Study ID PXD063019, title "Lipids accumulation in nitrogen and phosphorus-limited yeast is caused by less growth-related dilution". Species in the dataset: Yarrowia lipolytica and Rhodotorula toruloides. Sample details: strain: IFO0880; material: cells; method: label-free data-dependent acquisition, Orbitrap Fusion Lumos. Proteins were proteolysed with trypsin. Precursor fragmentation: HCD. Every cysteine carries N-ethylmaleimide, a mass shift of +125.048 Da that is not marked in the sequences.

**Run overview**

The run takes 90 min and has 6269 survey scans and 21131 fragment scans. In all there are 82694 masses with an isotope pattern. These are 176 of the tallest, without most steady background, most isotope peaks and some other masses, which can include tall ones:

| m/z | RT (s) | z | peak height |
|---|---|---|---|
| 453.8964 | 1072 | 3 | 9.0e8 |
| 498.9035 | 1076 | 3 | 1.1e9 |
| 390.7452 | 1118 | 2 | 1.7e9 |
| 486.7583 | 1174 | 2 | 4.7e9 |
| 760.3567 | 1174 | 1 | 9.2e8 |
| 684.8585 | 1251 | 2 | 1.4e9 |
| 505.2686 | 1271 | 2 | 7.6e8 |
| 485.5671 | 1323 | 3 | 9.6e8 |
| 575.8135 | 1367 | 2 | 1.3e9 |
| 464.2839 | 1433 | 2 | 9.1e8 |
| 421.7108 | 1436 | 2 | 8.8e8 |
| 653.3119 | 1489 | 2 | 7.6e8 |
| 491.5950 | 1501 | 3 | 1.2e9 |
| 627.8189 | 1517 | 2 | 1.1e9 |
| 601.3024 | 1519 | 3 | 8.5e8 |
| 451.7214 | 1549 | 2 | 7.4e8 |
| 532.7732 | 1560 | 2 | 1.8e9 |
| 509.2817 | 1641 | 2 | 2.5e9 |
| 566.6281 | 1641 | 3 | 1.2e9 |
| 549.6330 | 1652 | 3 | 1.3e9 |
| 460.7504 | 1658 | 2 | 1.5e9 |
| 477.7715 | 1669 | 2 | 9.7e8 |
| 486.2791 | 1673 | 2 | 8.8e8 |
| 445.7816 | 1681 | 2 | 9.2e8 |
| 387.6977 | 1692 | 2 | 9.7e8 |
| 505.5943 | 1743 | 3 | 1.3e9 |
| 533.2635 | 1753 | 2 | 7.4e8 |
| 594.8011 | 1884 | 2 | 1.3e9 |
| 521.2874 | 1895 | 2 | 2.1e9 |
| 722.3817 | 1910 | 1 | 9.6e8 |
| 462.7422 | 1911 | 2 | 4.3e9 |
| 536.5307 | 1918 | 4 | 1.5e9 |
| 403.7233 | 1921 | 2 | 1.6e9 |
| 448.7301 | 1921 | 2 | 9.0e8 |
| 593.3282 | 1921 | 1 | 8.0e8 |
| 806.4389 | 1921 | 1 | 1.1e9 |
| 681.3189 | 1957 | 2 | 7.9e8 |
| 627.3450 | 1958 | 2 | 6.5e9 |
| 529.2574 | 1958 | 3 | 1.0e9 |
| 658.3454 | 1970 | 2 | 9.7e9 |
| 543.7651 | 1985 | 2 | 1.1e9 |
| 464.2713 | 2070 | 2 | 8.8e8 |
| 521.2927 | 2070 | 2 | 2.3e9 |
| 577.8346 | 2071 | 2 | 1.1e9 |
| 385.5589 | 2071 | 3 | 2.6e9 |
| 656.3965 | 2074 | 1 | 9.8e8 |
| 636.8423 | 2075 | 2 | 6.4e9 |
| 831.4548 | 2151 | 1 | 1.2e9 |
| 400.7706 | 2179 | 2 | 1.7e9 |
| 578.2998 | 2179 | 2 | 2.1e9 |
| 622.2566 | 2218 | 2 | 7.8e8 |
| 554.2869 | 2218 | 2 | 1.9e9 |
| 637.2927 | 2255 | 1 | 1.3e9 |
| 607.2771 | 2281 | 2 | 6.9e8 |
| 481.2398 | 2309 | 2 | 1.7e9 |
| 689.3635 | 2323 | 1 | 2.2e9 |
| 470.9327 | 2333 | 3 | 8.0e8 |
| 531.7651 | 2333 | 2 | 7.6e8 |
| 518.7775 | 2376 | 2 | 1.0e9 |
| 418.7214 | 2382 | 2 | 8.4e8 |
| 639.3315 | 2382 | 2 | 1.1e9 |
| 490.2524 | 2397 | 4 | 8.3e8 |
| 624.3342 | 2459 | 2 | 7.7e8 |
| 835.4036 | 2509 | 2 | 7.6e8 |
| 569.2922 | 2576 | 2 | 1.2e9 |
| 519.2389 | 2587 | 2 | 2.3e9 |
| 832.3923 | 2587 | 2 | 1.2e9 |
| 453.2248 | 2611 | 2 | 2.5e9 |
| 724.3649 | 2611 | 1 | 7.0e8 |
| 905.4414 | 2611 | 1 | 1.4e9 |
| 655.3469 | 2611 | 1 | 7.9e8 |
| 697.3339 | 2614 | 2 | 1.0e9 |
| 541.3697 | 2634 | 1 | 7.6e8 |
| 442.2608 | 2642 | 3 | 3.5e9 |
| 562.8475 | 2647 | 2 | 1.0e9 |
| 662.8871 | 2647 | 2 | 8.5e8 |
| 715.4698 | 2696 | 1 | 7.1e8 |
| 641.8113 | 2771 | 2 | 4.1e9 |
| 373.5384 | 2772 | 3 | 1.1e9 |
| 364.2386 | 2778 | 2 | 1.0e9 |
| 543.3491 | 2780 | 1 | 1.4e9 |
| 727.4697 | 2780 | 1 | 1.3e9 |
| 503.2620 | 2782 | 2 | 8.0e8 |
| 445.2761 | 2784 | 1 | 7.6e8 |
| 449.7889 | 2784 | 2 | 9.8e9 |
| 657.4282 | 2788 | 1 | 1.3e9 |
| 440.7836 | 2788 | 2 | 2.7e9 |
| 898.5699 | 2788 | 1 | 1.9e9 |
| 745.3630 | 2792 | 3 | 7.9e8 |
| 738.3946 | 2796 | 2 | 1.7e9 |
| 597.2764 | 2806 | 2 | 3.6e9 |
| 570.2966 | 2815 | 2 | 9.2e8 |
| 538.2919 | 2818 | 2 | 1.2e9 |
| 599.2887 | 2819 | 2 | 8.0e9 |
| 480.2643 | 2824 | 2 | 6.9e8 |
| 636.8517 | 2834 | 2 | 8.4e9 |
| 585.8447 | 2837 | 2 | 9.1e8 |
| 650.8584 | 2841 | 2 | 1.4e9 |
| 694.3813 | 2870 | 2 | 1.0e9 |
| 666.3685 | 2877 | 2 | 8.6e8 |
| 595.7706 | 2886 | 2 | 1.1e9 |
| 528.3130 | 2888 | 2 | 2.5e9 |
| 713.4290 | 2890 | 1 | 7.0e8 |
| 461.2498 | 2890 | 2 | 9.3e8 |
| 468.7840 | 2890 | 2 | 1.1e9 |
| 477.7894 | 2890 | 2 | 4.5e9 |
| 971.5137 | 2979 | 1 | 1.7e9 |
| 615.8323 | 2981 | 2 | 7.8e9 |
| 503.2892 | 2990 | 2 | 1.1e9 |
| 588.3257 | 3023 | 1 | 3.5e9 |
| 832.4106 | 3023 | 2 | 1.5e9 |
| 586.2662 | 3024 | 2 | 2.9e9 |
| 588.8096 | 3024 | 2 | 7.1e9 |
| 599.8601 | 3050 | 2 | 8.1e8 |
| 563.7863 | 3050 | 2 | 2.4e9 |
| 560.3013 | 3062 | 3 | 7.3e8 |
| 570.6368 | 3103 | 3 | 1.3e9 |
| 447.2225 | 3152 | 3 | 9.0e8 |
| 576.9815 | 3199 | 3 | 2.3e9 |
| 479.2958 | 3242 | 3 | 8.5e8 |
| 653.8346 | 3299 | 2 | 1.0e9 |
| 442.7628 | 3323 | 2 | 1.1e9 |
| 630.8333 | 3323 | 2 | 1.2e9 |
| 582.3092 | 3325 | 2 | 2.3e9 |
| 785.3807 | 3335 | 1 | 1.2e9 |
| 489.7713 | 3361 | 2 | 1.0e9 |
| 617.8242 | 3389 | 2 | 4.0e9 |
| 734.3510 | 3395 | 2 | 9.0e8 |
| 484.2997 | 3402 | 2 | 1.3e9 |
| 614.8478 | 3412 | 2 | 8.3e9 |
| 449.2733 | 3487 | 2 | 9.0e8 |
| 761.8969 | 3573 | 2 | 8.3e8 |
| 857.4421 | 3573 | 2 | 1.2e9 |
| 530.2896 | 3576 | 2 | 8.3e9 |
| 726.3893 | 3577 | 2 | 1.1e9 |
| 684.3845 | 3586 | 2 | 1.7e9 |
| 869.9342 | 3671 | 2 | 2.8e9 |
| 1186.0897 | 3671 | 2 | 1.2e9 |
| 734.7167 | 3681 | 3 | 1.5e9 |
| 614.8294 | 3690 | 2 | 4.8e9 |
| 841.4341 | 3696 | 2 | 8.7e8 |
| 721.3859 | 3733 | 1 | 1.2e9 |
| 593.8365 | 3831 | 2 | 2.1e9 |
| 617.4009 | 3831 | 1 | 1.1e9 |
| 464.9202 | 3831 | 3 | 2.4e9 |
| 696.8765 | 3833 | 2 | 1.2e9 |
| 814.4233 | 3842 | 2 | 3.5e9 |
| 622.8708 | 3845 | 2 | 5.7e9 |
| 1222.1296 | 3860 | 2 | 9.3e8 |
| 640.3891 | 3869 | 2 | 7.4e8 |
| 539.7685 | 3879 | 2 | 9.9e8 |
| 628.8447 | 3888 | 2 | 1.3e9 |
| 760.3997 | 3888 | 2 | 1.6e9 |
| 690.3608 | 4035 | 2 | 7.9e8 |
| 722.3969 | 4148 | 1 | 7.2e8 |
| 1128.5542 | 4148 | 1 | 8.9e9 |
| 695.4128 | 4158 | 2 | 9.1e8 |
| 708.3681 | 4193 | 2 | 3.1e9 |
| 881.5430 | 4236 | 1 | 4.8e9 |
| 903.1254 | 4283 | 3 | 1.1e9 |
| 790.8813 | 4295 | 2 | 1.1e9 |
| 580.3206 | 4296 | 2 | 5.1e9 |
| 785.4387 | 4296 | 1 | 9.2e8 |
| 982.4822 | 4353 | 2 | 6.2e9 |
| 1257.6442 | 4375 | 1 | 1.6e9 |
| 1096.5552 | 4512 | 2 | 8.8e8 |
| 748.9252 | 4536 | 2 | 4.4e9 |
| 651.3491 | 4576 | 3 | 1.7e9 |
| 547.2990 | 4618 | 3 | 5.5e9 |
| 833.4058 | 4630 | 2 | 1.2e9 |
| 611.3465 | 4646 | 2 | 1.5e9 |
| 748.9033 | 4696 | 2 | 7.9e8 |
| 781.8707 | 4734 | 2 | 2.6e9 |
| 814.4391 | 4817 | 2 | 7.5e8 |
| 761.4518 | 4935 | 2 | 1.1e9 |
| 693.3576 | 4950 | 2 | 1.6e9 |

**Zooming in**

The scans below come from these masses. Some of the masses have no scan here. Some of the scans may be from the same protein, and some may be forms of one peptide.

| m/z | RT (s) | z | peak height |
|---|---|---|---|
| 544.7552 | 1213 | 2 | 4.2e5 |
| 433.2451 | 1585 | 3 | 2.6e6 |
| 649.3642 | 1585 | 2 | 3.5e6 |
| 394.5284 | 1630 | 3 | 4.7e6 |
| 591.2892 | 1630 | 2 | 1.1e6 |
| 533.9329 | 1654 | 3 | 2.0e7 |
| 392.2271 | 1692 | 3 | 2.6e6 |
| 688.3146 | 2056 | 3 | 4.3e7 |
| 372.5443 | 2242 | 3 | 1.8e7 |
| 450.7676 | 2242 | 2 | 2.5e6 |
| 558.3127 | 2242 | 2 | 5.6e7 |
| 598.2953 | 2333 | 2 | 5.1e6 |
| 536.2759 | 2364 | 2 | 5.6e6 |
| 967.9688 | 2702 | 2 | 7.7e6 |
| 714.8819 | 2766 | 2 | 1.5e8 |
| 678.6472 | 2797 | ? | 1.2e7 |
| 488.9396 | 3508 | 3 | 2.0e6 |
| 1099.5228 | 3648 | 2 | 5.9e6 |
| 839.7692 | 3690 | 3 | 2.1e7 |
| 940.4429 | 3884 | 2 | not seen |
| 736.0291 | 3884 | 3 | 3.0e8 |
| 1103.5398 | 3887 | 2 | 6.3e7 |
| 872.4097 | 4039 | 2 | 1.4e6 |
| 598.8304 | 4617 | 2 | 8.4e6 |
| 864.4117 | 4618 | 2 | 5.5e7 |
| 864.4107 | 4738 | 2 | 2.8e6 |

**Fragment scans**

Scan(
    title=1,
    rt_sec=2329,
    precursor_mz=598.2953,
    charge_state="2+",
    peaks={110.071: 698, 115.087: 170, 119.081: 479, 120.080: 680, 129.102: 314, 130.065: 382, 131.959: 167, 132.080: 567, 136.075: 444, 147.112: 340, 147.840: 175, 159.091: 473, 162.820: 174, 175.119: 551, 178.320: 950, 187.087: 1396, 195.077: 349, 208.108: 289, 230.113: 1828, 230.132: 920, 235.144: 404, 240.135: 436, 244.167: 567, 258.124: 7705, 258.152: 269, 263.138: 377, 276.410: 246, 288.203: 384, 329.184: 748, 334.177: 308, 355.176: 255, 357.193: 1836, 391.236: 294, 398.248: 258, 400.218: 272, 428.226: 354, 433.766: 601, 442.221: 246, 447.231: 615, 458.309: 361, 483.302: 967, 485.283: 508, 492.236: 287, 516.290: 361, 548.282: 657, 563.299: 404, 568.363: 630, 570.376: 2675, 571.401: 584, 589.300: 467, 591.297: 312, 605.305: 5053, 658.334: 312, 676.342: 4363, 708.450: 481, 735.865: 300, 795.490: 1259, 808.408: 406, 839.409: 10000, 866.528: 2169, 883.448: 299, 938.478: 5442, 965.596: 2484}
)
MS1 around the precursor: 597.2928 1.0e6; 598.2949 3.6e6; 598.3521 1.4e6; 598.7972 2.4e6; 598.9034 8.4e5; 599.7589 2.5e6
What each peak is:
175.12 → y1+ +R
447.23 → y5+
548.28 → y6+ +T
605.31 → y7+ +G
676.34 → y8+ +A
839.41 → y9+ +Y
938.48 → y10+ +V
258.12 → b2+ +AW
357.19 → b3+ +V
591.30 → b5+ +YA
658.33 → y8-H2O+
230.13 → a2+
563.30 → a5+
589.30 → p-H2O++
235.14 → VY-CO internal
263.14 → VY internal
334.18 → VYA internal
136.08 → imm(Y)
159.09 → imm(W)
Suggested sequence: AWVYAGTSAGGR
Match confidence: confident, 99%
Next best: none
Protein: Proteophosphoglycan 5 (FGENESH: predicted gene_17.101, A0A0K3CRP8)
Probably mixed in: TQVASHIAVLR (2+), giving b2+ 230.11, y2+ 288.20, b3+ 329.18, b4+ 400.22, y4+ 458.31, y7+ 795.49, y8+ 866.53, y9+ 965.60

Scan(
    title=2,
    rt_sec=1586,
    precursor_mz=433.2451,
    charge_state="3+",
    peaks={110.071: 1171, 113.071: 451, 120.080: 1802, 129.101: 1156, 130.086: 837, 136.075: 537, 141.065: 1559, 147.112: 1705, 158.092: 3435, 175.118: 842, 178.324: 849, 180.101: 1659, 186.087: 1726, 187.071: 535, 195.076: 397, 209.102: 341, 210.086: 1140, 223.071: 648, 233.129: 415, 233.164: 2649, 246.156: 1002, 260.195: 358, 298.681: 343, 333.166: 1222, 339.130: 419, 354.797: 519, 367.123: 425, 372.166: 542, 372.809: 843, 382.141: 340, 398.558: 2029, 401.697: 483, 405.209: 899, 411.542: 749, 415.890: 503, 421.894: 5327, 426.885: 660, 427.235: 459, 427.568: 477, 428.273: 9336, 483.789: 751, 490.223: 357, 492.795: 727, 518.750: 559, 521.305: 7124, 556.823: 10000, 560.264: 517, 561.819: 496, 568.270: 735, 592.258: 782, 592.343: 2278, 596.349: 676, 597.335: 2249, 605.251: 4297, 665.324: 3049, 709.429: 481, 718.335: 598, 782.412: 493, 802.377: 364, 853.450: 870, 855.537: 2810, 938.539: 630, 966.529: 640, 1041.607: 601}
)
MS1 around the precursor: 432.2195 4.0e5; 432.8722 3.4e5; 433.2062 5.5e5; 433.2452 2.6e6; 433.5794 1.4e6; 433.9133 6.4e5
What each peak is:
147.11 → y1+ +K
260.20 → y2+ +I
855.54 → y7+
428.27 → y7++
492.80 → y8++ +E
1041.61 → y9+ +G
521.31 → y9++
556.82 → y10++ +A
592.34 → y11++ +A
186.09 → b2+ +NA
129.10 → y1-H2O+
130.09 → y1-NH3+
483.79 → y8-H2O++
158.09 → a2+
427.24 → p-H2O+++
427.57 → p-NH3+++
187.07 → GE internal
596.35 → PIRTQ internal
709.43 → PIRTQI internal
Suggested sequence: NAAGEPIRTQIK
Match confidence: confident, 99%
Next best: none
Protein: FGENESH: predicted gene_2.465 protein (FGENESH: predicted gene_2.465, A0A0K3CA79)
Probably mixed in: LM[Oxidation]YAHPYTER (3+), giving y1+ 175.12, y3+ 405.21, y4+ 568.27, y5+ 665.32, y6+ 802.38

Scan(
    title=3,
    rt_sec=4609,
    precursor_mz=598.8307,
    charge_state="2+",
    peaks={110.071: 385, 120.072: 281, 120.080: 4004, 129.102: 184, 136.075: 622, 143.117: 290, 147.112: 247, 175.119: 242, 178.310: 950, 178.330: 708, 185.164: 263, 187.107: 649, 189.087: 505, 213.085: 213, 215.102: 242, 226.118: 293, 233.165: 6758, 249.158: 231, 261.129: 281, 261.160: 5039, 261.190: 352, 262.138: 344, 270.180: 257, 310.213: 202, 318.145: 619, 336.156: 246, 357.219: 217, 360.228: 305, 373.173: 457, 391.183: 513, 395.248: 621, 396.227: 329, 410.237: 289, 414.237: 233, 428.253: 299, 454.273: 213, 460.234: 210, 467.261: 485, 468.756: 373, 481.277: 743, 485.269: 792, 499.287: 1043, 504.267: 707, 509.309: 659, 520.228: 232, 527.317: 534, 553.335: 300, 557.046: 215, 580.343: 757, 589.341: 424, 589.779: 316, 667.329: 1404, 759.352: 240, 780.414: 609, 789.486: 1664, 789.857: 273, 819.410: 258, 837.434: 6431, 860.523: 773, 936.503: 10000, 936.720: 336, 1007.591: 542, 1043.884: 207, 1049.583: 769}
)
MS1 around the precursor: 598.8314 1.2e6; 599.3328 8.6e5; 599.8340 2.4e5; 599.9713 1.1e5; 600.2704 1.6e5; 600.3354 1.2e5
What each peak is:
147.11 → y1+ +K
262.14 → y2+ +D
391.18 → y3+ +E
504.27 → y4+ +L
667.33 → y5+ +Y
780.41 → y6+ +L
837.43 → y7+ +G
936.50 → y8+ +V
468.76 → y8++
1049.58 → y9+ +L
261.16 → b2+ +FL
360.23 → b3+ +V
129.10 → y1-H2O+
373.17 → y3-H2O+
233.17 → a2+
270.18 → LVG internal
120.08 → imm(F)
136.08 → imm(Y)
Suggested sequence: FLVGLYLEDK
Match confidence: confident, 99%
Next best: none
Protein: DNA helicase (FGENESH: predicted gene_4.171, A0A0K3C9U6)

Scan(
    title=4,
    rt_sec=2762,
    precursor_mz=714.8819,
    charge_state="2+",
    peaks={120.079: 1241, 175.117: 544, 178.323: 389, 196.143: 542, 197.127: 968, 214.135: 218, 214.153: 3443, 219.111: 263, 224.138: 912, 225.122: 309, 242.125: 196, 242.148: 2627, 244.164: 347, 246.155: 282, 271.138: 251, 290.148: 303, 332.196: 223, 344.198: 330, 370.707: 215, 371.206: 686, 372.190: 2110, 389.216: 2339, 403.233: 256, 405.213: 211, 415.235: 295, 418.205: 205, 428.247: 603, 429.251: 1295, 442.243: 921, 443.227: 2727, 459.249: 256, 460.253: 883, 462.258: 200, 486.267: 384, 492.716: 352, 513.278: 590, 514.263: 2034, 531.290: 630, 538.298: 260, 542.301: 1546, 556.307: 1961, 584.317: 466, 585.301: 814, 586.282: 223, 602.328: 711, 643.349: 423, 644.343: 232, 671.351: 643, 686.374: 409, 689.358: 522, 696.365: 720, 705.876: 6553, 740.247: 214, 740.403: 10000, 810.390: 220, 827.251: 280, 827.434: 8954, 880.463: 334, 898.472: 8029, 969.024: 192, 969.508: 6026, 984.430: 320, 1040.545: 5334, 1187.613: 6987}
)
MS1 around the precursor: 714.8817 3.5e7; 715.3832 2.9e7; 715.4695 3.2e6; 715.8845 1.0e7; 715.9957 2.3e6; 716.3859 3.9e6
What each peak is:
175.12 → y1+ +R
246.16 → y2+ +A
542.30 → y5+ +PQA
643.35 → y6+ +T
740.40 → y7+ +P
370.71 → y7++
827.43 → y8+ +S
898.47 → y9+ +A
969.51 → y10+ +A
1040.55 → y11+ +A
1187.61 → y12+ +F
242.15 → b2+ +QL
389.22 → b3+ +F
460.25 → b4+ +A
531.29 → b5+ +A
602.33 → b6+ +A
689.36 → b7+ +S
405.21 → y8-H2O++
880.46 → y9-H2O+
224.14 → b2-H2O+
225.12 → b2-NH3+
371.21 → b3-H2O+
372.19 → b3-NH3+
442.24 → b4-H2O+
443.23 → b4-NH3+
513.28 → b5-H2O+
514.26 → b5-NH3+
584.32 → b6-H2O+
585.30 → b6-NH3+
671.35 → b7-H2O+
214.15 → a2+
705.88 → p-H2O++
219.11 → FA internal
271.14 → QAA internal
290.15 → FAA internal
332.20 → LFA internal
403.23 → LFAA internal
120.08 → imm(F)
Suggested sequence: QLFAAASPTPQAAR
Match confidence: confident, 99%
Next best: none
Protein: BY PROTMAP: gi|647394383|emb|CDR35612.1| RHTO0S01e03246g1_1 [Rhodosporidium toruloides] (FGENESH: predicted gene_10.214, A0A0K3CQN2)

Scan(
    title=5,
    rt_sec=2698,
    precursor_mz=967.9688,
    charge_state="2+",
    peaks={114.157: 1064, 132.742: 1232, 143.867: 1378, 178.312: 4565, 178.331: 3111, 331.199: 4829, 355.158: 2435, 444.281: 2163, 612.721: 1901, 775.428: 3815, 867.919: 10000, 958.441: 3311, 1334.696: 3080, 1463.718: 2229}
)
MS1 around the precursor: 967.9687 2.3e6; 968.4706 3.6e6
What each peak is:
331.20 → y3+ +PSK
444.28 → y4+ +L
775.43 → y7+ +PAY
1463.72 → y14+
355.16 → b4-H2O+
Suggested sequence: EGSVVESEGTGQPAYLPSK
Match confidence: tentative, 60%
Next best: none of these (tentative, 40%)
Protein: Proteophosphoglycan 5 (FGENESH: predicted gene_17.101, A0A0K3CRP8), if the peptide is right

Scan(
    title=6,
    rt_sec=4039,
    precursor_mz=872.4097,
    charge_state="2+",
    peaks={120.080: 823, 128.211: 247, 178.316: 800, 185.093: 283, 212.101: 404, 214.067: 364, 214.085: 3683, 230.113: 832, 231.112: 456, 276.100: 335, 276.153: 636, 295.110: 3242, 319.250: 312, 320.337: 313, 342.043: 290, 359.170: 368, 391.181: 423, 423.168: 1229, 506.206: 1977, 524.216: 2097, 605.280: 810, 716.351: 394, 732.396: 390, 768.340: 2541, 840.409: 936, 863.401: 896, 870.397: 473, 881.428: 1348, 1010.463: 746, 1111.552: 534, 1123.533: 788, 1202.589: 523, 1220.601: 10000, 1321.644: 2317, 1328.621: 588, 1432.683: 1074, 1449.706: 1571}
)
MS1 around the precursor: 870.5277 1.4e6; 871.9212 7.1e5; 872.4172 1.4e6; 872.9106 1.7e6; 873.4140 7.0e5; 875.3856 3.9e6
What each peak is:
276.15 → y2+ +EK
391.18 → y3+ +D
506.21 → y4+ +D
605.28 → y5+ +V
768.34 → y6+ +Y
881.43 → y7+ +I
1010.46 → y8+ +E
1123.53 → y9+ +L
1220.60 → y10+ +P
1321.64 → y11+ +T
1449.71 → y12+ +Q
295.11 → b2+ +FM[Oxidation]
423.17 → b3+ +Q
524.22 → b4+ +T
863.40 → b7+ +PLE
1202.59 → y10-H2O+
1432.68 → y12-NH3+
231.11 → b2-CH4SO+
359.17 → b3-CH4SO+
716.35 → b6-H2O+
840.41 → p-CH4SO++
212.10 → QT-H2O internal
230.11 → QT internal
276.10 → M[Oxidation]Q internal
120.08 → imm(F)
Suggested sequence: FM[Oxidation]QTPLEIYVDDEK
Match confidence: confident, 99%
Next best: none
Protein: ATP-dependent RNA helicase SUB2 (RHTO0S_05e02608g, A0A061B046)

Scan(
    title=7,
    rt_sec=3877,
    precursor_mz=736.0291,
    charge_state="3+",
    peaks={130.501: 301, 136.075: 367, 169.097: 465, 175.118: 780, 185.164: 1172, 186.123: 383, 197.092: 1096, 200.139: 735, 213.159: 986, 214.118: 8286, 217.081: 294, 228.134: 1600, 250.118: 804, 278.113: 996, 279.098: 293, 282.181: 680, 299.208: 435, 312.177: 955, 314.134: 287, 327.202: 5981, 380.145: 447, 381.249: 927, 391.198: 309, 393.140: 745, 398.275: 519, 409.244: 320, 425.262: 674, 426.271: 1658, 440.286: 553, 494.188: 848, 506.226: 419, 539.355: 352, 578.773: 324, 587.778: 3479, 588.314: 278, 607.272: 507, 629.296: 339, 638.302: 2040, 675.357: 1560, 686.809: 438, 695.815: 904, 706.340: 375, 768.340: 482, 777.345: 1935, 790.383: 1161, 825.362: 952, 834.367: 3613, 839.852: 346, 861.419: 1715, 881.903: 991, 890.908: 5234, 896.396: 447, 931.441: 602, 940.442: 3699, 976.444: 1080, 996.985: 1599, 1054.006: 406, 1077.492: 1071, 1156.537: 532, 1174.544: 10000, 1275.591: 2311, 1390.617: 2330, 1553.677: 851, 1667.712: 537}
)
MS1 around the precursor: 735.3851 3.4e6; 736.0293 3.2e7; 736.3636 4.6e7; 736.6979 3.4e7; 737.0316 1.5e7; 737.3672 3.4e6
What each peak is:
175.12 → y1+ +R
312.18 → y2+ +H
425.26 → y3+ +L
675.36 → y5+ +SY
790.38 → y6+ +D
861.42 → y7+ +A
976.44 → y8+ +D
1077.49 → y9+ +T
1174.54 → y10+ +P
587.78 → y10++
1275.59 → y11+ +T
638.30 → y11++
1390.62 → y12+ +D
695.82 → y12++
1553.68 → y13+ +Y
777.35 → y13++
1667.71 → y14+ +N
834.37 → y14++
890.91 → y15++ +I
940.44 → y16++ +V
996.99 → y17++ +I
1054.01 → y18++ +N
214.12 → b2+ +VN
327.20 → b3+ +I
426.27 → b4+ +V
539.36 → b5+ +I
1156.54 → y10-H2O+
578.77 → y10-H2O++
629.30 → y11-H2O++
686.81 → y12-H2O++
768.34 → y13-H2O++
825.36 → y14-H2O++
881.90 → y15-H2O++
931.44 → y16-H2O++
197.09 → b2-NH3+
409.24 → b4-NH3+
186.12 → a2+
299.21 → a3+
398.28 → a4+
185.16 → IV-CO internal
200.14 → NI-CO internal
213.16 → IV internal
217.08 → DT internal
228.13 → NI internal
250.12 → NY-CO internal
278.11 → NY internal
279.10 → YD internal
314.13 → DTP internal
380.15 → YDT internal
391.20 → INY internal
393.14 → NYD internal
440.29 → NIVI internal
494.19 → NYDT internal
506.23 → INYD internal
136.08 → imm(Y)
Suggested sequence: VNIVINYDTPTDADSYLHR
Match confidence: confident, 99%
Next best: none
Protein: ATP-dependent RNA helicase SUB2 (RHTO0S_05e02608g, A0A061B046)

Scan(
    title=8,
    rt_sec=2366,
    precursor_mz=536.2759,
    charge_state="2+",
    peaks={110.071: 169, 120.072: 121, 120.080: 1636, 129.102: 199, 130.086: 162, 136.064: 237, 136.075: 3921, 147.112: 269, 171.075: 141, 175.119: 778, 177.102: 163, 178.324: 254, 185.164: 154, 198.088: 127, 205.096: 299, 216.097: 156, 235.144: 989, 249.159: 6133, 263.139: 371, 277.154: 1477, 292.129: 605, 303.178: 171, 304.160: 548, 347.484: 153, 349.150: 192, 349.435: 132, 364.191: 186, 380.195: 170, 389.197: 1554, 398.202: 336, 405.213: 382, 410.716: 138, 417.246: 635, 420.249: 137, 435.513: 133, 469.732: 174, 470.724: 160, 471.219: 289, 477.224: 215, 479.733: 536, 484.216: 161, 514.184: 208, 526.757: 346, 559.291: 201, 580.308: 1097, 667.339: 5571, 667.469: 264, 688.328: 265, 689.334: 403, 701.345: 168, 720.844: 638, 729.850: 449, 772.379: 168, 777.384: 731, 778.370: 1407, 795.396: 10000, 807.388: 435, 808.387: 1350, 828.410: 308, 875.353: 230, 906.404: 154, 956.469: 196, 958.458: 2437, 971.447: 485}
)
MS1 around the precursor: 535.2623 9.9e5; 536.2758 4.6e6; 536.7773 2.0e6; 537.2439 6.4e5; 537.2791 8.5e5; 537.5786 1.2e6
What each peak is:
175.12 → y1+ +R
304.16 → y2+ +E
417.25 → y3+ +L
580.31 → y4+ +Y
667.34 → y5+ +S
795.40 → y6+ +Q
398.20 → y6++
958.46 → y7+ +Y
479.73 → y7++
277.15 → b2+ +LY
405.21 → b3+ +Q
777.38 → y6-H2O+
778.37 → y6-NH3+
389.20 → y6-H2O++
470.72 → y7-H2O++
471.22 → y7-NH3++
249.16 → a2+
198.09 → QS-H2O internal
216.10 → QS internal
292.13 → YQ internal
136.08 → imm(Y)
Suggested sequence: LYQSYLER
Match confidence: confident, 99%
Next best: none
Protein: DNA helicase (FGENESH: predicted gene_4.171, A0A0K3C9U6)

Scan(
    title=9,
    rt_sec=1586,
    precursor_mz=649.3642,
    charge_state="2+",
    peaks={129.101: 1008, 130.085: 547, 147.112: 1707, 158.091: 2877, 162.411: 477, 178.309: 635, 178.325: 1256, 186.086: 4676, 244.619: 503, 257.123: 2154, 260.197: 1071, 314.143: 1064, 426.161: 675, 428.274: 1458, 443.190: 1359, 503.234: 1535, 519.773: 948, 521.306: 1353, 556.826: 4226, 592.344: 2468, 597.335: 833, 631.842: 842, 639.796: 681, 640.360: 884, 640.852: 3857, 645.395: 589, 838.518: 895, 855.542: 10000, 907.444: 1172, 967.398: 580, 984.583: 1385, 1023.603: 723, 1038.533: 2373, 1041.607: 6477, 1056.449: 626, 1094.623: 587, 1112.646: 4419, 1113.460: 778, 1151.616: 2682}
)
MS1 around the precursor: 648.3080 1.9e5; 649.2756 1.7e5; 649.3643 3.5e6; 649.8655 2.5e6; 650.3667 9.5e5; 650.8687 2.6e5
Same neutral mass as scan 2, in a different charge state and at about the same time. The peaks in common include scan 2's y1+, y2+, y7+, y7++, y9+, y9++, y10++ and y11++.
What each peak is:
147.11 → y1+ +K
260.20 → y2+ +I
645.40 → y5+ +RTQ
855.54 → y7+ +PI
428.27 → y7++
984.58 → y8+ +E
1041.61 → y9+ +G
521.31 → y9++
1112.65 → y10+ +A
556.83 → y10++
592.34 → y11++ +A
186.09 → b2+ +NA
257.12 → b3+ +A
314.14 → b4+ +G
443.19 → b5+ +E
1038.53 → b10+
519.77 → b10++
1151.62 → b11+ +I
129.10 → y1-H2O+
130.09 → y1-NH3+
838.52 → y7-NH3+
1023.60 → y9-H2O+
1094.62 → y10-H2O+
426.16 → b5-NH3+
158.09 → a2+
640.36 → p-H2O++
640.85 → p-NH3++
Suggested sequence: NAAGEPIRTQIK
Match confidence: confident, 99%
Next best: none
Protein: FGENESH: predicted gene_2.465 protein (FGENESH: predicted gene_2.465, A0A0K3CA79)

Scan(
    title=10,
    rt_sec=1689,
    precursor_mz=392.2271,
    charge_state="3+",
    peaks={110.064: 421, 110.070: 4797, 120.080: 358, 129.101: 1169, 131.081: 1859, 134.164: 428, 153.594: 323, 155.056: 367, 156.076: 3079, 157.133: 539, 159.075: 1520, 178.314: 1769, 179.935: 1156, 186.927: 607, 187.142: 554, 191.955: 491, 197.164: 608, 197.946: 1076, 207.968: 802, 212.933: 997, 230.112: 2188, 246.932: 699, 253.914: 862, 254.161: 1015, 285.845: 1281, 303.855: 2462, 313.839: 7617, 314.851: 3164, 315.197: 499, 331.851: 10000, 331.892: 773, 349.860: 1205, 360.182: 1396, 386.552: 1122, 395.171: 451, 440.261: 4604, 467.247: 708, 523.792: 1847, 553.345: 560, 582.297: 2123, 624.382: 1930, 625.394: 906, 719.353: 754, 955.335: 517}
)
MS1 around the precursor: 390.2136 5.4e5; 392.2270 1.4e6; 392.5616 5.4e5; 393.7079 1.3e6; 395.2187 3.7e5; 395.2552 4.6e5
What each peak is:
156.08 → y1+ +H
582.30 → y5+
719.35 → y6+ +H
360.18 → y6++
467.25 → y8++ +TL
523.79 → y9++ +L
386.55 → p-NH3+++
110.07 → imm(H)
Suggested sequence: KLTLHGLQQH
Match confidence: confident, 99%
Next best: none
Protein: ATP-dependent RNA helicase SUB2 (RHTO0S_05e02608g, A0A061B046)

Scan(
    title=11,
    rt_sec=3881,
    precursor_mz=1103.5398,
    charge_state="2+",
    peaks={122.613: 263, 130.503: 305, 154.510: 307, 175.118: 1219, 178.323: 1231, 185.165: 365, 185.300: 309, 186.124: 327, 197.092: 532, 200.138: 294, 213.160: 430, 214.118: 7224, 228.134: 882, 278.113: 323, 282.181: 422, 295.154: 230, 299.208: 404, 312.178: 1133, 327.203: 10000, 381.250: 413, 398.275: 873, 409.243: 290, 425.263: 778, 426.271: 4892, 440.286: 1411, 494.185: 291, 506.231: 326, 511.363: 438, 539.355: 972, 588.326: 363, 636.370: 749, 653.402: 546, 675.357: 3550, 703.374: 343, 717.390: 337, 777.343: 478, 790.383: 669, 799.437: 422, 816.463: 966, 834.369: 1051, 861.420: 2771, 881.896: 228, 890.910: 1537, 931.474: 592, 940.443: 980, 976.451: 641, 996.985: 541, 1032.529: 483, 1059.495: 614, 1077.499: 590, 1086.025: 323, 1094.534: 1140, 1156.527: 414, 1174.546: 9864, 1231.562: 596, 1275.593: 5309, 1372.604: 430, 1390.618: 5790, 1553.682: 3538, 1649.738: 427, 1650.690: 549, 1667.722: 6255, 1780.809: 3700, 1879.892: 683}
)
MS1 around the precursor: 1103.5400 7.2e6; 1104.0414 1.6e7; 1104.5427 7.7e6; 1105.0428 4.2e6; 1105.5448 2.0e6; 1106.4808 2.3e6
Same neutral mass as scan 7, in a different charge state and at about the same time. The peaks in common include scan 7's y12+, y13+, y13++, y14+, y14++, y15++, y16++ and y17++.
What each peak is:
175.12 → y1+ +R
312.18 → y2+ +H
425.26 → y3+ +L
588.33 → y4+ +Y
675.36 → y5+ +S
790.38 → y6+ +D
861.42 → y7+ +A
976.45 → y8+ +D
1077.50 → y9+ +T
1174.55 → y10+ +P
1275.59 → y11+ +T
1390.62 → y12+ +D
1553.68 → y13+ +Y
777.34 → y13++
1667.72 → y14+ +N
834.37 → y14++
1780.81 → y15+ +I
890.91 → y15++
1879.89 → y16+ +V
940.44 → y16++
996.99 → y17++ +I
214.12 → b2+ +VN
327.20 → b3+ +I
426.27 → b4+ +V
539.36 → b5+ +I
653.40 → b6+ +N
816.46 → b7+ +Y
1032.53 → b9+ +DT
295.15 → y2-NH3+
1059.50 → y9-H2O+
1156.53 → y10-H2O+
1372.60 → y12-H2O+
1650.69 → y14-NH3+
881.90 → y15-H2O++
197.09 → b2-NH3+
409.24 → b4-NH3+
636.37 → b6-NH3+
799.44 → b7-NH3+
186.12 → a2+
299.21 → a3+
398.28 → a4+
511.36 → a5+
1094.53 → p-H2O++
185.17 → IV-CO internal
200.14 → NI-CO internal
213.16 → IV internal
228.13 → NI internal
278.11 → NY internal
440.29 → NIVI internal
494.19 → NYDT internal
Suggested sequence: VNIVINYDTPTDADSYLHR
Match confidence: confident, 99%
Next best: none
Protein: ATP-dependent RNA helicase SUB2 (RHTO0S_05e02608g, A0A061B046)

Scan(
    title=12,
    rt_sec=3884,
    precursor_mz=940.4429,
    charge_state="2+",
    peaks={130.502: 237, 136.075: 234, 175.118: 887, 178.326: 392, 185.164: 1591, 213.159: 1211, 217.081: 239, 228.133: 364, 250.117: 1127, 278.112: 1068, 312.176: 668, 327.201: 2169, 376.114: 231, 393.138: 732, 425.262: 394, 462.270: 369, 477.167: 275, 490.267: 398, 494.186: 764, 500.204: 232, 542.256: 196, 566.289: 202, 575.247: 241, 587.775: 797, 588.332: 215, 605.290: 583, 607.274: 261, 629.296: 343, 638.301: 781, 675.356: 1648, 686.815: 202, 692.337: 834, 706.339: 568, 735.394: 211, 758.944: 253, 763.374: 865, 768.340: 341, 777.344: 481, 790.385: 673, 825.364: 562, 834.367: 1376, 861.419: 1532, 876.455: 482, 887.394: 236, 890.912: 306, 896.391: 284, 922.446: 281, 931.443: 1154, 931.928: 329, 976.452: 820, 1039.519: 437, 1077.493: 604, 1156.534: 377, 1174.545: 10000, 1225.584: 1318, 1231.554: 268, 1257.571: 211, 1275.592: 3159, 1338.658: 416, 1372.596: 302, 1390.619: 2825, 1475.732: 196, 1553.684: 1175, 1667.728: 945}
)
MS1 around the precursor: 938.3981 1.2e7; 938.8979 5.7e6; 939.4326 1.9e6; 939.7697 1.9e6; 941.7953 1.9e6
Relative to scan 11, this peptide measures about 326.19 Da lighter. Recurring here: that scan's y10+, y11+, y12+, y13+, y13++, y14+, y14++ and y15++. Shifted by that mass: scan 11's b5+ to 213.16 (b2+ here), b6+ to 327.20 (b3+ here), b7+ to 490.27 (b4+ here), b9+ to 706.34 (b6+ here).
What each peak is:
175.12 → y1+ +R
312.18 → y2+ +H
425.26 → y3+ +L
675.36 → y5+ +SY
790.39 → y6+ +D
861.42 → y7+ +A
976.45 → y8+ +D
1077.49 → y9+ +T
1174.55 → y10+ +P
587.78 → y10++
1275.59 → y11+ +T
638.30 → y11++
1390.62 → y12+ +D
1553.68 → y13+ +Y
777.34 → y13++
1667.73 → y14+ +N
834.37 → y14++
890.91 → y15++ +I
213.16 → b2+ +VI
327.20 → b3+ +N
490.27 → b4+ +Y
605.29 → b5+ +D
706.34 → b6+ +T
1156.53 → y10-H2O+
629.30 → y11-H2O++
686.82 → y12-H2O++
768.34 → y13-H2O++
825.36 → y14-H2O++
185.16 → a2+
462.27 → a4+
931.44 → p-H2O++
931.93 → p-NH3++
217.08 → DT internal
228.13 → IN internal
250.12 → NY-CO internal
278.11 → NY internal
393.14 → NYD internal
494.19 → NYDT internal
136.08 → imm(Y)
Suggested sequence: VINYDTPTDADSYLHR
Match confidence: confident, 99%
Next best: none
Protein: ATP-dependent RNA helicase SUB2 (RHTO0S_05e02608g, A0A061B046)

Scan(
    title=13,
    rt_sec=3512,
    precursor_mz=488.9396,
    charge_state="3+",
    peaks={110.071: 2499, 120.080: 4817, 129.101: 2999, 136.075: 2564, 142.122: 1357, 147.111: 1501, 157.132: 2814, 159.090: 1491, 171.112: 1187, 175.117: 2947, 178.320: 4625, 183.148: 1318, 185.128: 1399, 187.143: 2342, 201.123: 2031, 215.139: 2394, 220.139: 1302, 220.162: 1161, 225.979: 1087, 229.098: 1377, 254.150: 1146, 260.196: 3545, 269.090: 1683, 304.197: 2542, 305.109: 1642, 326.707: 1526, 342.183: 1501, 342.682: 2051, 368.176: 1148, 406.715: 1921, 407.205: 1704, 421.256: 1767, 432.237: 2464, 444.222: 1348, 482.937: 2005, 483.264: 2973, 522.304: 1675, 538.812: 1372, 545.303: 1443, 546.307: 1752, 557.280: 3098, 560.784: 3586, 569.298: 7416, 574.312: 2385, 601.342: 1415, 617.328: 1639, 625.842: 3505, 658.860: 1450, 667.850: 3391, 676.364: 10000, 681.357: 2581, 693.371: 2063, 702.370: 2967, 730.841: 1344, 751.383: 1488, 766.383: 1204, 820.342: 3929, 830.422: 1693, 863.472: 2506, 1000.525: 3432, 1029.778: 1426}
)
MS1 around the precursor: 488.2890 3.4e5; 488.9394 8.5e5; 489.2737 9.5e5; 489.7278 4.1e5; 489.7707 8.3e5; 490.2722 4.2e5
What each peak is:
175.12 → y1+ +R
421.26 → y3+ +FV
574.31 → y4+ +H[Oxidation]
702.37 → y5+ +Q
830.42 → y6+ +Q
1000.53 → y8+ +GL
569.30 → y9++ +H
625.84 → y10++ +L
676.36 → y11++ +T
215.14 → b2+ +LT
522.30 → b5+ +LHG
557.28 → y4-NH3+
407.21 → y6-NH3++
560.78 → y9-NH3++
617.33 → y10-NH3++
667.85 → y11-NH3++
187.14 → a2+
482.94 → p-H2O+++
483.26 → p-NH3+++
171.11 → GL internal
110.07 → imm(H)
120.08 → imm(F)
Suggested sequence: LTLHGLQQH[Oxidation]FVR
Match confidence: fairly confident, 90%
Next best: none
Protein: ATP-dependent RNA helicase SUB2 (RHTO0S_05e02608g, A0A061B046)

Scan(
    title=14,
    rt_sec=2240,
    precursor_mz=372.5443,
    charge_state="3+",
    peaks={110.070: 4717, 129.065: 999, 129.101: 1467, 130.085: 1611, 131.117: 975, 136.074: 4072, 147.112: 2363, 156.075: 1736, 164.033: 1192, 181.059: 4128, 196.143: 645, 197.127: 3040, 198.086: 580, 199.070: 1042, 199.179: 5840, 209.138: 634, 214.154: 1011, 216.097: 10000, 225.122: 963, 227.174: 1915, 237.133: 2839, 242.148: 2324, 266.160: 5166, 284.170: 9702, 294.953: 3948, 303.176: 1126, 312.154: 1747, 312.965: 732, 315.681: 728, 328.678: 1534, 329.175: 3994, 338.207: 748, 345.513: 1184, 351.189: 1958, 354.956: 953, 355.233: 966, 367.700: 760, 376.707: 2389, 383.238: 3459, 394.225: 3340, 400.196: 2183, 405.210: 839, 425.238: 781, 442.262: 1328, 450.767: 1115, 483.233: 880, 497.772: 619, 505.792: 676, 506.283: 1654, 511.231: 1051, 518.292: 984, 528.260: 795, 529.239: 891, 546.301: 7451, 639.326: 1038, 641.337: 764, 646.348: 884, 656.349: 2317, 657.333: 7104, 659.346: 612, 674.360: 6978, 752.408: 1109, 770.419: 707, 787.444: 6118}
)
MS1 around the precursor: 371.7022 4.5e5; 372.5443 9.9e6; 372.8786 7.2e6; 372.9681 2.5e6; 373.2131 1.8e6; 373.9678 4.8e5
What each peak is:
147.11 → y1+ +K
284.17 → y2+ +H
383.24 → y3+ +V
546.30 → y4+ +Y
674.36 → y5+ +Q
787.44 → y6+ +L
394.23 → y6++
450.77 → y7++ +I
216.10 → b2+ +SQ
442.26 → b4+ +IL
129.10 → y1-H2O+
130.09 → y1-NH3+
266.16 → y2-H2O+
657.33 → y5-NH3+
770.42 → y6-NH3+
506.28 → y8-NH3++
198.09 → b2-H2O+
199.07 → b2-NH3+
312.15 → b3-NH3+
425.24 → b4-NH3+
199.18 → IL-CO internal
209.14 → VH-CO internal
214.15 → QI-CO internal
227.17 → IL internal
237.13 → VH internal
242.15 → QI internal
355.23 → QIL internal
400.20 → YVH internal
405.21 → LQY internal
518.29 → ILQY internal
110.07 → imm(H)
136.07 → imm(Y)
Suggested sequence: SQILQYVHK
Match confidence: fairly confident, 85%
Next best: SQLLQYVHK (doubtful, 10%)
Protein: DNA helicase (FGENESH: predicted gene_4.171, A0A0K3C9U6)

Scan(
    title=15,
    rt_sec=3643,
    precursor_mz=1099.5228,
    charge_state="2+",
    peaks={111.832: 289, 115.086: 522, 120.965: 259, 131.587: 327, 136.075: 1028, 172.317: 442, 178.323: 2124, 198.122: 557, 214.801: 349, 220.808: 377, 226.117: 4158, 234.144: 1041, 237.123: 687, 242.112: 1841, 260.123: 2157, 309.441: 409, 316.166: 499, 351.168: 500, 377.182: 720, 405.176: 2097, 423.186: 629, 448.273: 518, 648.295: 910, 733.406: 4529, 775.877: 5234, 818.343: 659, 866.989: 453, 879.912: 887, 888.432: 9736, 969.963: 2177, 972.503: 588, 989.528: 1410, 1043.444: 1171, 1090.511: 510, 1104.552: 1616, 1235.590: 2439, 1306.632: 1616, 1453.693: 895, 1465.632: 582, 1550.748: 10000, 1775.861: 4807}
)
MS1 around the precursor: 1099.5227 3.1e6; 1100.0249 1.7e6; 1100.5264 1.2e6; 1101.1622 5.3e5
What each peak is:
234.14 → y2+ +SK
448.27 → y4+ +TL
733.41 → y7+ +PST
989.53 → y9+ +QQ
1104.55 → y10+ +D
1235.59 → y11+ +M
1306.63 → y12+ +A
1453.69 → y13+ +F
1550.75 → y14+ +P
775.88 → y14++
1775.86 → y16+ +PQ
888.43 → y16++
969.96 → y17++ +Y
260.12 → b3+ +SAT
423.19 → b4+ +Y
648.30 → b6+ +PQ
1465.63 → b13+
972.50 → y9-NH3+
879.91 → y16-NH3++
242.11 → b3-H2O+
405.18 → b4-H2O+
1090.51 → p-H2O++
198.12 → PQ-CO internal
226.12 → PQ internal
316.17 → PFA internal
136.08 → imm(Y)
Suggested sequence: SATYPQPFAMDQQPSTTLSK
Match confidence: confident, 99%
Next best: none
Protein: BY PROTMAP: gi|647394383|emb|CDR35612.1| RHTO0S01e03246g1_1 [Rhodosporidium toruloides] (FGENESH: predicted gene_10.214, A0A0K3CQN2)

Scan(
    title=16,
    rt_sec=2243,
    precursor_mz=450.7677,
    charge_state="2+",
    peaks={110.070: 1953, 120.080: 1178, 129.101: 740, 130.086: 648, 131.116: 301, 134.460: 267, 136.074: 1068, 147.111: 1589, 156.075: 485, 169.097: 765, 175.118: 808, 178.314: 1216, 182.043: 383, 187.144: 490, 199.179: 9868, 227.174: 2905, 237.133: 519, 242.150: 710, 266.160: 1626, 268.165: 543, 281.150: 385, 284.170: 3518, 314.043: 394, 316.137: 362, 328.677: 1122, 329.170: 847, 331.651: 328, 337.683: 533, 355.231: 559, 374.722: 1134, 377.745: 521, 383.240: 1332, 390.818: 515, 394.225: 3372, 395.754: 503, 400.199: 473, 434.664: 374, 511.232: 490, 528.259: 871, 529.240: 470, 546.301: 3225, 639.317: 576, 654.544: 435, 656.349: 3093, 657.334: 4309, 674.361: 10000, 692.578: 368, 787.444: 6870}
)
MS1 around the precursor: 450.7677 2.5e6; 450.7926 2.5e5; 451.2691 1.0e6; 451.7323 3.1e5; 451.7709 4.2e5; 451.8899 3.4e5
Compared with scan 14, the neutral mass is about 215.09 Da lighter. The peaks in common include scan 14's y1+, y2+, y3+, y4+, y5+, y6+ and y6++. Shifted by that mass: that scan's b4+ to 227.17 (b2+ here).
What each peak is:
147.11 → y1+ +K
284.17 → y2+ +H
383.24 → y3+ +V
546.30 → y4+ +Y
674.36 → y5+ +Q
337.68 → y5++
787.44 → y6+ +L
394.23 → y6++
227.17 → b2+ +IL
355.23 → b3+ +Q
129.10 → y1-H2O+
130.09 → y1-NH3+
266.16 → y2-H2O+
657.33 → y5-NH3+
329.17 → y5-NH3++
199.18 → a2+
237.13 → VH internal
242.15 → LQ internal
400.20 → YVH internal
110.07 → imm(H)
136.07 → imm(Y)
Suggested sequence: ILQYVHK
Match confidence: leaning, 70%
Next best: LLQYVHK (doubtful, 30%)
Protein: DNA helicase (FGENESH: predicted gene_4.171, A0A0K3C9U6)

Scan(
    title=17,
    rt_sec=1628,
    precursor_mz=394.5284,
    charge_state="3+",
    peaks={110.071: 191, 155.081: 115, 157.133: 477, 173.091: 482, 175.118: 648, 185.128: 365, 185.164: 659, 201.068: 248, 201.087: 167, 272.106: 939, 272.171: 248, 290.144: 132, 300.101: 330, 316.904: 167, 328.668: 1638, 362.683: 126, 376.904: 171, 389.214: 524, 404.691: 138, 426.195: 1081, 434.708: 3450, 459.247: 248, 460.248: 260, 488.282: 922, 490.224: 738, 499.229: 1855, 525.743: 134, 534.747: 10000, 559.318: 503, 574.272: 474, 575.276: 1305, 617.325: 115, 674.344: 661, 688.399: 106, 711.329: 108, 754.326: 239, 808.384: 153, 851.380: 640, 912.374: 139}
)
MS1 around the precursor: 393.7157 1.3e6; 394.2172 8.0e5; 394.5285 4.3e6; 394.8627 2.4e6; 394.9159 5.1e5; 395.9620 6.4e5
What each peak is:
175.12 → y1+ +R
272.17 → y2+ +P
328.67 → y4++ +RC
434.71 → y6++ +PD
499.23 → y7++ +E
534.75 → y8++ +A
185.13 → b2+ +IA
754.33 → y5-NH3+
851.38 → y6-NH3+
426.20 → y6-NH3++
490.22 → y7-H2O++
525.74 → y8-H2O++
157.13 → a2+
173.09 → AE-CO internal
201.09 → AE internal
Suggested sequence: IAEPDRCPR
Match confidence: confident, 99%
Next best: none
Protein: DNA helicase (FGENESH: predicted gene_4.171, A0A0K3C9U6)

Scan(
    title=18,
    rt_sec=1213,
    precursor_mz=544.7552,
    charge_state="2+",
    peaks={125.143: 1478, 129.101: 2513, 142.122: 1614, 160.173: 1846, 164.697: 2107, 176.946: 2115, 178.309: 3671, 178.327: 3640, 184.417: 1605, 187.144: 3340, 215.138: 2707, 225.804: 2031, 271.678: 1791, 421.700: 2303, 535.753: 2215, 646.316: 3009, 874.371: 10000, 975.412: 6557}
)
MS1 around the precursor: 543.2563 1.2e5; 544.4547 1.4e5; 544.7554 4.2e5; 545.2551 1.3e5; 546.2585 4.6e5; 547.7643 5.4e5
What each peak is:
646.32 → y5+
874.37 → y6+ +C
975.41 → y7+ +T
215.14 → b2+ +LT
129.10 → y1-H2O+
187.14 → a2+
535.75 → p-H2O++
Suggested sequence: LTCNQQEK
Match confidence: fairly confident, 90%
Next best: none
Protein: Chromatin remodelling complex Rsc7/Swp82 subunit-domain containing protein (AAT19DRAFT_9381, A0A2T0A217)

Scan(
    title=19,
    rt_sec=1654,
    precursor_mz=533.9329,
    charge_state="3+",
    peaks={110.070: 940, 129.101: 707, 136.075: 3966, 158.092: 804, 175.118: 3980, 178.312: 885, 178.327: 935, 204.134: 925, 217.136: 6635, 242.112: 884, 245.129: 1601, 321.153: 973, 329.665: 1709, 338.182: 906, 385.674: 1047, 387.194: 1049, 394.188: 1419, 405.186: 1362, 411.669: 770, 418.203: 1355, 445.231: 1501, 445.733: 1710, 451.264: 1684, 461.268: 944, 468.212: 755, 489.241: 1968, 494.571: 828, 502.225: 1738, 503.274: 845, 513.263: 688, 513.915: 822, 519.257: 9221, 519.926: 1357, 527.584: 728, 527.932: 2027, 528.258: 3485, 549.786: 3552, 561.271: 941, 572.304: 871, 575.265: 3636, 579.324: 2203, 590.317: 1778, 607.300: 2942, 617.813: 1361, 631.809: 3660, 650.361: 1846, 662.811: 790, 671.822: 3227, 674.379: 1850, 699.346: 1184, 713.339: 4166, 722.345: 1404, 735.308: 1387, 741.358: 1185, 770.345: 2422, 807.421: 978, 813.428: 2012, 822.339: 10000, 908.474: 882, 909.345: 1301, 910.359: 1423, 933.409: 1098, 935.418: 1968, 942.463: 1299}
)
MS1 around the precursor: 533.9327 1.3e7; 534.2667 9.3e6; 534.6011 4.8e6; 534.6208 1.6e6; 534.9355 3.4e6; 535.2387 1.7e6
What each peak is:
175.12 → y1+ +R
338.18 → y2+ +Y
451.26 → y3+ +L
579.32 → y4+ +Q
650.36 → y5+ +A
813.43 → y6+ +Y
942.46 → y7+ +E
549.79 → y8++ +R
607.30 → y9++ +D
671.82 → y10++ +E
387.19 → b3+ +TRE
502.23 → b4+ +D
329.67 → b5++ +R
394.19 → b6++ +E
575.27 → b9++ +YAQ
631.81 → b10++ +L
713.34 → b11++ +Y
158.09 → y1-NH3+
321.15 → y2-NH3+
662.81 → y10-H2O++
741.36 → y11-NH3++
770.35 → b6-NH3+
385.67 → b6-NH3++
933.41 → b7-NH3+
527.93 → p-H2O+++
528.26 → p-NH3+++
136.08 → imm(Y)
Suggested sequence: TREDREYAQLYR
Match confidence: confident, 99%
Next best: none
Protein: DNA helicase (FGENESH: predicted gene_4.171, A0A0K3C9U6)

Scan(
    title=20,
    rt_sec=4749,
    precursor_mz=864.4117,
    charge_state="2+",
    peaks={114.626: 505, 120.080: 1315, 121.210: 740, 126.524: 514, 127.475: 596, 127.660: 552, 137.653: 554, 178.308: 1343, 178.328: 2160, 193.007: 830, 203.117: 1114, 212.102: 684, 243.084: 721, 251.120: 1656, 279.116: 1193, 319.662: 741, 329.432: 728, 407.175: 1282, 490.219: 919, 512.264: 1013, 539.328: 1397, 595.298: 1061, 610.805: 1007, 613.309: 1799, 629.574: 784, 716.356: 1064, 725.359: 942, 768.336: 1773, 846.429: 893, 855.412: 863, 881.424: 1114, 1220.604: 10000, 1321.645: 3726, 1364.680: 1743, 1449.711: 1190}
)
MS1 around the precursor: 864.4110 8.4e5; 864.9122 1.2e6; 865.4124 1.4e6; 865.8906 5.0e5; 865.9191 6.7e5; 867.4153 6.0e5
Relative to scan 6, this peptide measures about 16.00 Da lighter. Recurring here: scan 6's y6+, y7+, y10+, y11+ and y12+. Shifted by that mass: that scan's b2+ to 279.12, b3+ to 407.18.
What each peak is:
768.34 → y6+
881.42 → y7+ +I
1220.60 → y10+ +PLE
610.81 → y10++
1321.65 → y11+ +T
1449.71 → y12+ +Q
725.36 → y12++
279.12 → b2+ +FM
407.18 → b3+ +Q
716.36 → y12-H2O++
251.12 → a2+
855.41 → p-H2O++
120.08 → imm(F)
Suggested sequence: FMQTPLEIYVDDEK
Match confidence: fairly confident, 90%
Next best: none
Protein: ATP-dependent RNA helicase SUB2 (RHTO0S_05e02608g, A0A061B046)

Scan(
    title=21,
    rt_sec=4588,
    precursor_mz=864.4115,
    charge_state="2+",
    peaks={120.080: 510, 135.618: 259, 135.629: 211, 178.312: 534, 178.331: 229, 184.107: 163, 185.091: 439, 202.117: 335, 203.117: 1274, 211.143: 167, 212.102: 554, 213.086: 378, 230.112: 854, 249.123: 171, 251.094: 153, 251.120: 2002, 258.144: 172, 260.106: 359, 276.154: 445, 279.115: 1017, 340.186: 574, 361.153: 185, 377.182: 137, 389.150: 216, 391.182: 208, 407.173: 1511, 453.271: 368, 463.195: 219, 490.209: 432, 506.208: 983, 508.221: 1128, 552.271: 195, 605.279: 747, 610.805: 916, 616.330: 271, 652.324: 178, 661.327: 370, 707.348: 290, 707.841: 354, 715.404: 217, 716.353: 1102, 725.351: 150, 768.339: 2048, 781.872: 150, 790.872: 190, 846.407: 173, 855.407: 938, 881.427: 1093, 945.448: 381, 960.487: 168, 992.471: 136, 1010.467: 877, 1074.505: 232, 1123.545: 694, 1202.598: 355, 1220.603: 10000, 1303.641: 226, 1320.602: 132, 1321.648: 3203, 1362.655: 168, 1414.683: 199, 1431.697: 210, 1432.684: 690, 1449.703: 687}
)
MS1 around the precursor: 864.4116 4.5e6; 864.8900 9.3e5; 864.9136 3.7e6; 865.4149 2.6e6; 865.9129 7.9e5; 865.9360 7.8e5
Same precursor as scan 20, but 3 min earlier. The peaks in common include scan 20's b3+, y6+, y7+, y10+, y10++, y11+, y12+ and y12++.
What each peak is:
276.15 → y2+ +EK
391.18 → y3+ +D
506.21 → y4+ +D
768.34 → y6+ +YV
881.43 → y7+ +I
1010.47 → y8+ +E
1220.60 → y10+ +PL
610.81 → y10++
1321.65 → y11+ +T
661.33 → y11++
1449.70 → y12+ +Q
725.35 → y12++
790.87 → y13++ +M
279.12 → b2+ +FM
407.17 → b3+ +Q
508.22 → b4+ +T
605.28 → b5+ +P
960.49 → b8+ +LEI
1123.55 → b9+ +Y
258.14 → y2-H2O+
1202.60 → y10-H2O+
1303.64 → y11-H2O+
652.32 → y11-H2O++
1431.70 → y12-H2O+
1432.68 → y12-NH3+
716.35 → y12-H2O++
781.87 → y13-H2O++
490.21 → b4-H2O+
1320.60 → b11-NH3+
251.12 → a2+
855.41 → p-H2O++
202.12 → QT-CO internal
211.14 → PL internal
212.10 → QT-H2O internal
230.11 → QT internal
260.11 → MQ internal
340.19 → PLE internal
361.15 → MQT internal
453.27 → PLEI internal
616.33 → PLEIY internal
715.40 → PLEIYV internal
120.08 → imm(F)
Suggested sequence: FMQTPLEIYVDDEK
Match confidence: confident, 99%
Next best: none
Protein: ATP-dependent RNA helicase SUB2 (RHTO0S_05e02608g, A0A061B046)

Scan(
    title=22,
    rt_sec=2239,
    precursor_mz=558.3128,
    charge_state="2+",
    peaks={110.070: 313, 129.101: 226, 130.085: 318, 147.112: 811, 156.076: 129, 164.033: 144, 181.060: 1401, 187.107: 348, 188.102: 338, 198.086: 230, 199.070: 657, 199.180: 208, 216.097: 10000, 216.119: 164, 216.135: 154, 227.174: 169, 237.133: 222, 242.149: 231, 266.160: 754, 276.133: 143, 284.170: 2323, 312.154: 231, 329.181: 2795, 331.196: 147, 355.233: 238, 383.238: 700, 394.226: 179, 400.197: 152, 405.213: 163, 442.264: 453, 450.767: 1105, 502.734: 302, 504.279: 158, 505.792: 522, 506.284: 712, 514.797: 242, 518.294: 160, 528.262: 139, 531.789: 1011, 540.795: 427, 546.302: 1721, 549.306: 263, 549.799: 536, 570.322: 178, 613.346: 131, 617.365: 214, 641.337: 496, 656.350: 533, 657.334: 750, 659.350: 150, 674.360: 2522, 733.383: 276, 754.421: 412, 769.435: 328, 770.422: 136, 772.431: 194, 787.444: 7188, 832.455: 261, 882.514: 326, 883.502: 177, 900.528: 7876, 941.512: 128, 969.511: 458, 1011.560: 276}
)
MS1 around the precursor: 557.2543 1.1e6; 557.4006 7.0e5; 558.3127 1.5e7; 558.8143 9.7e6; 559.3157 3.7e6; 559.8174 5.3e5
Same neutral mass as scan 14, in a different charge state and at about the same time. Recurring here: scan 14's y1+, y2+, y3+, y4+, y5+, y6+, y6++ and y7++.
What each peak is:
147.11 → y1+ +K
284.17 → y2+ +H
383.24 → y3+ +V
546.30 → y4+ +Y
674.36 → y5+ +Q
787.44 → y6+ +L
394.23 → y6++
900.53 → y7+ +I
450.77 → y7++
514.80 → y8++ +Q
216.10 → b2+ +SQ
329.18 → b3+ +I
442.26 → b4+ +L
570.32 → b5+ +Q
733.38 → b6+ +Y
832.46 → b7+ +V
969.51 → b8+ +H
129.10 → y1-H2O+
130.09 → y1-NH3+
266.16 → y2-H2O+
657.33 → y5-NH3+
770.42 → y6-NH3+
883.50 → y7-NH3+
1011.56 → y8-NH3+
506.28 → y8-NH3++
198.09 → b2-H2O+
199.07 → b2-NH3+
312.15 → b3-NH3+
188.10 → a2+
941.51 → a8+
549.31 → p-H2O++
549.80 → p-NH3++
199.18 → IL-CO internal
227.17 → IL internal
237.13 → VH internal
242.15 → QI internal
355.23 → QIL internal
400.20 → YVH internal
405.21 → LQY internal
504.28 → LQYV internal
518.29 → ILQY internal
110.07 → imm(H)
Suggested sequence: SQILQYVHK
Match confidence: fairly confident, 85%
Next best: SQLLQYVHK (doubtful, 10%)
Protein: DNA helicase (FGENESH: predicted gene_4.171, A0A0K3C9U6)

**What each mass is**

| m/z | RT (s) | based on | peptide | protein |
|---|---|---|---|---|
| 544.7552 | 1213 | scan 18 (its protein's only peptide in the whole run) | LTCNQQEK | Chromatin remodelling complex Rsc7/Swp82 subunit-domain containing protein (A0A2T0A217) (rests on one peptide) |
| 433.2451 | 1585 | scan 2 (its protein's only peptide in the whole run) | NAAGEPIRTQIK | FGENESH: predicted gene_2.465 protein (A0A0K3CA79) (rests on one peptide) |
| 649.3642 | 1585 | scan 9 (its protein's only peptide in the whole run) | NAAGEPIRTQIK | FGENESH: predicted gene_2.465 protein (A0A0K3CA79) (rests on one peptide) |
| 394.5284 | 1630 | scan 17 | IAEPDRCPR | DNA helicase (A0A0K3C9U6) |
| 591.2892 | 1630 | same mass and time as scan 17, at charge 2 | IAEPDRCPR | DNA helicase (A0A0K3C9U6) |
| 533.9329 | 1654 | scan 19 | TREDREYAQLYR | DNA helicase (A0A0K3C9U6) |
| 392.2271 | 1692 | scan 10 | KLTLHGLQQH | ATP-dependent RNA helicase SUB2 (A0A061B046) |
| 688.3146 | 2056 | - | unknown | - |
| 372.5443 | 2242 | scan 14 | SQILQYVHK | DNA helicase (A0A0K3C9U6) |
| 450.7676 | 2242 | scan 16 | ILQYVHK (I or L uncertain) | DNA helicase (A0A0K3C9U6) |
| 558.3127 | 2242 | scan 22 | SQILQYVHK | DNA helicase (A0A0K3C9U6) |
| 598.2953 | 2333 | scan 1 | AWVYAGTSAGGR | Proteophosphoglycan 5 (A0A0K3CRP8) |
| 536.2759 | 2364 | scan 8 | LYQSYLER | DNA helicase (A0A0K3C9U6) |
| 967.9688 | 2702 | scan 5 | EGSVVESEGTGQPAYLPSK (uncertain) | Proteophosphoglycan 5 (A0A0K3CRP8), if the peptide is right |
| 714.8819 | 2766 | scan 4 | QLFAAASPTPQAAR | BY PROTMAP: gi|647394383|emb|CDR35612.1| RHTO0S01e03246g1_1 [Rhodosporidium toruloides] (A0A0K3CQN2) |
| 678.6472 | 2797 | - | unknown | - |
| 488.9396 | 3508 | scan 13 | LTLHGLQQH[Oxidation]FVR | ATP-dependent RNA helicase SUB2 (A0A061B046) |
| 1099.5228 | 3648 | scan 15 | SATYPQPFAMDQQPSTTLSK | BY PROTMAP: gi|647394383|emb|CDR35612.1| RHTO0S01e03246g1_1 [Rhodosporidium toruloides] (A0A0K3CQN2) |
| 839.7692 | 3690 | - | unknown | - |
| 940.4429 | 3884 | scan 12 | VINYDTPTDADSYLHR | ATP-dependent RNA helicase SUB2 (A0A061B046) |
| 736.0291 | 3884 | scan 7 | VNIVINYDTPTDADSYLHR | ATP-dependent RNA helicase SUB2 (A0A061B046) |
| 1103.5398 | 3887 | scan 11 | VNIVINYDTPTDADSYLHR | ATP-dependent RNA helicase SUB2 (A0A061B046) |
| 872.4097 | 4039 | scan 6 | FM[Oxidation]QTPLEIYVDDEK | ATP-dependent RNA helicase SUB2 (A0A061B046) |
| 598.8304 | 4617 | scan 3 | FLVGLYLEDK | DNA helicase (A0A0K3C9U6) |
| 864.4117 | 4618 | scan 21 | FMQTPLEIYVDDEK | ATP-dependent RNA helicase SUB2 (A0A061B046) |
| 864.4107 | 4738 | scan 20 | FMQTPLEIYVDDEK | ATP-dependent RNA helicase SUB2 (A0A061B046) |

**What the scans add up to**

- Scans 3, 8, 14, 16, 17, 19 and 22: 6 peptides of DNA helicase (FGENESH: predicted gene_4.171, A0A0K3C9U6). These scans cover residues 302-309, 342-353, 469-477, 711-719 and 859-868 of its 1074 residues.
- Scans 4 and 15: 2 peptides of BY PROTMAP: gi|647394383|emb|CDR35612.1| RHTO0S01e03246g1_1 [Rhodosporidium toruloides] (FGENESH: predicted gene_10.214, A0A0K3CQN2). These scans cover residues 230-243 and 377-396 of its 593 residues.
- Scans 6, 7, 10, 11, 12, 13, 20 and 21: 5 peptides of ATP-dependent RNA helicase SUB2 (RHTO0S_05e02608g, A0A061B046). These scans cover residues 257-283 and 371-389 of its 441 residues.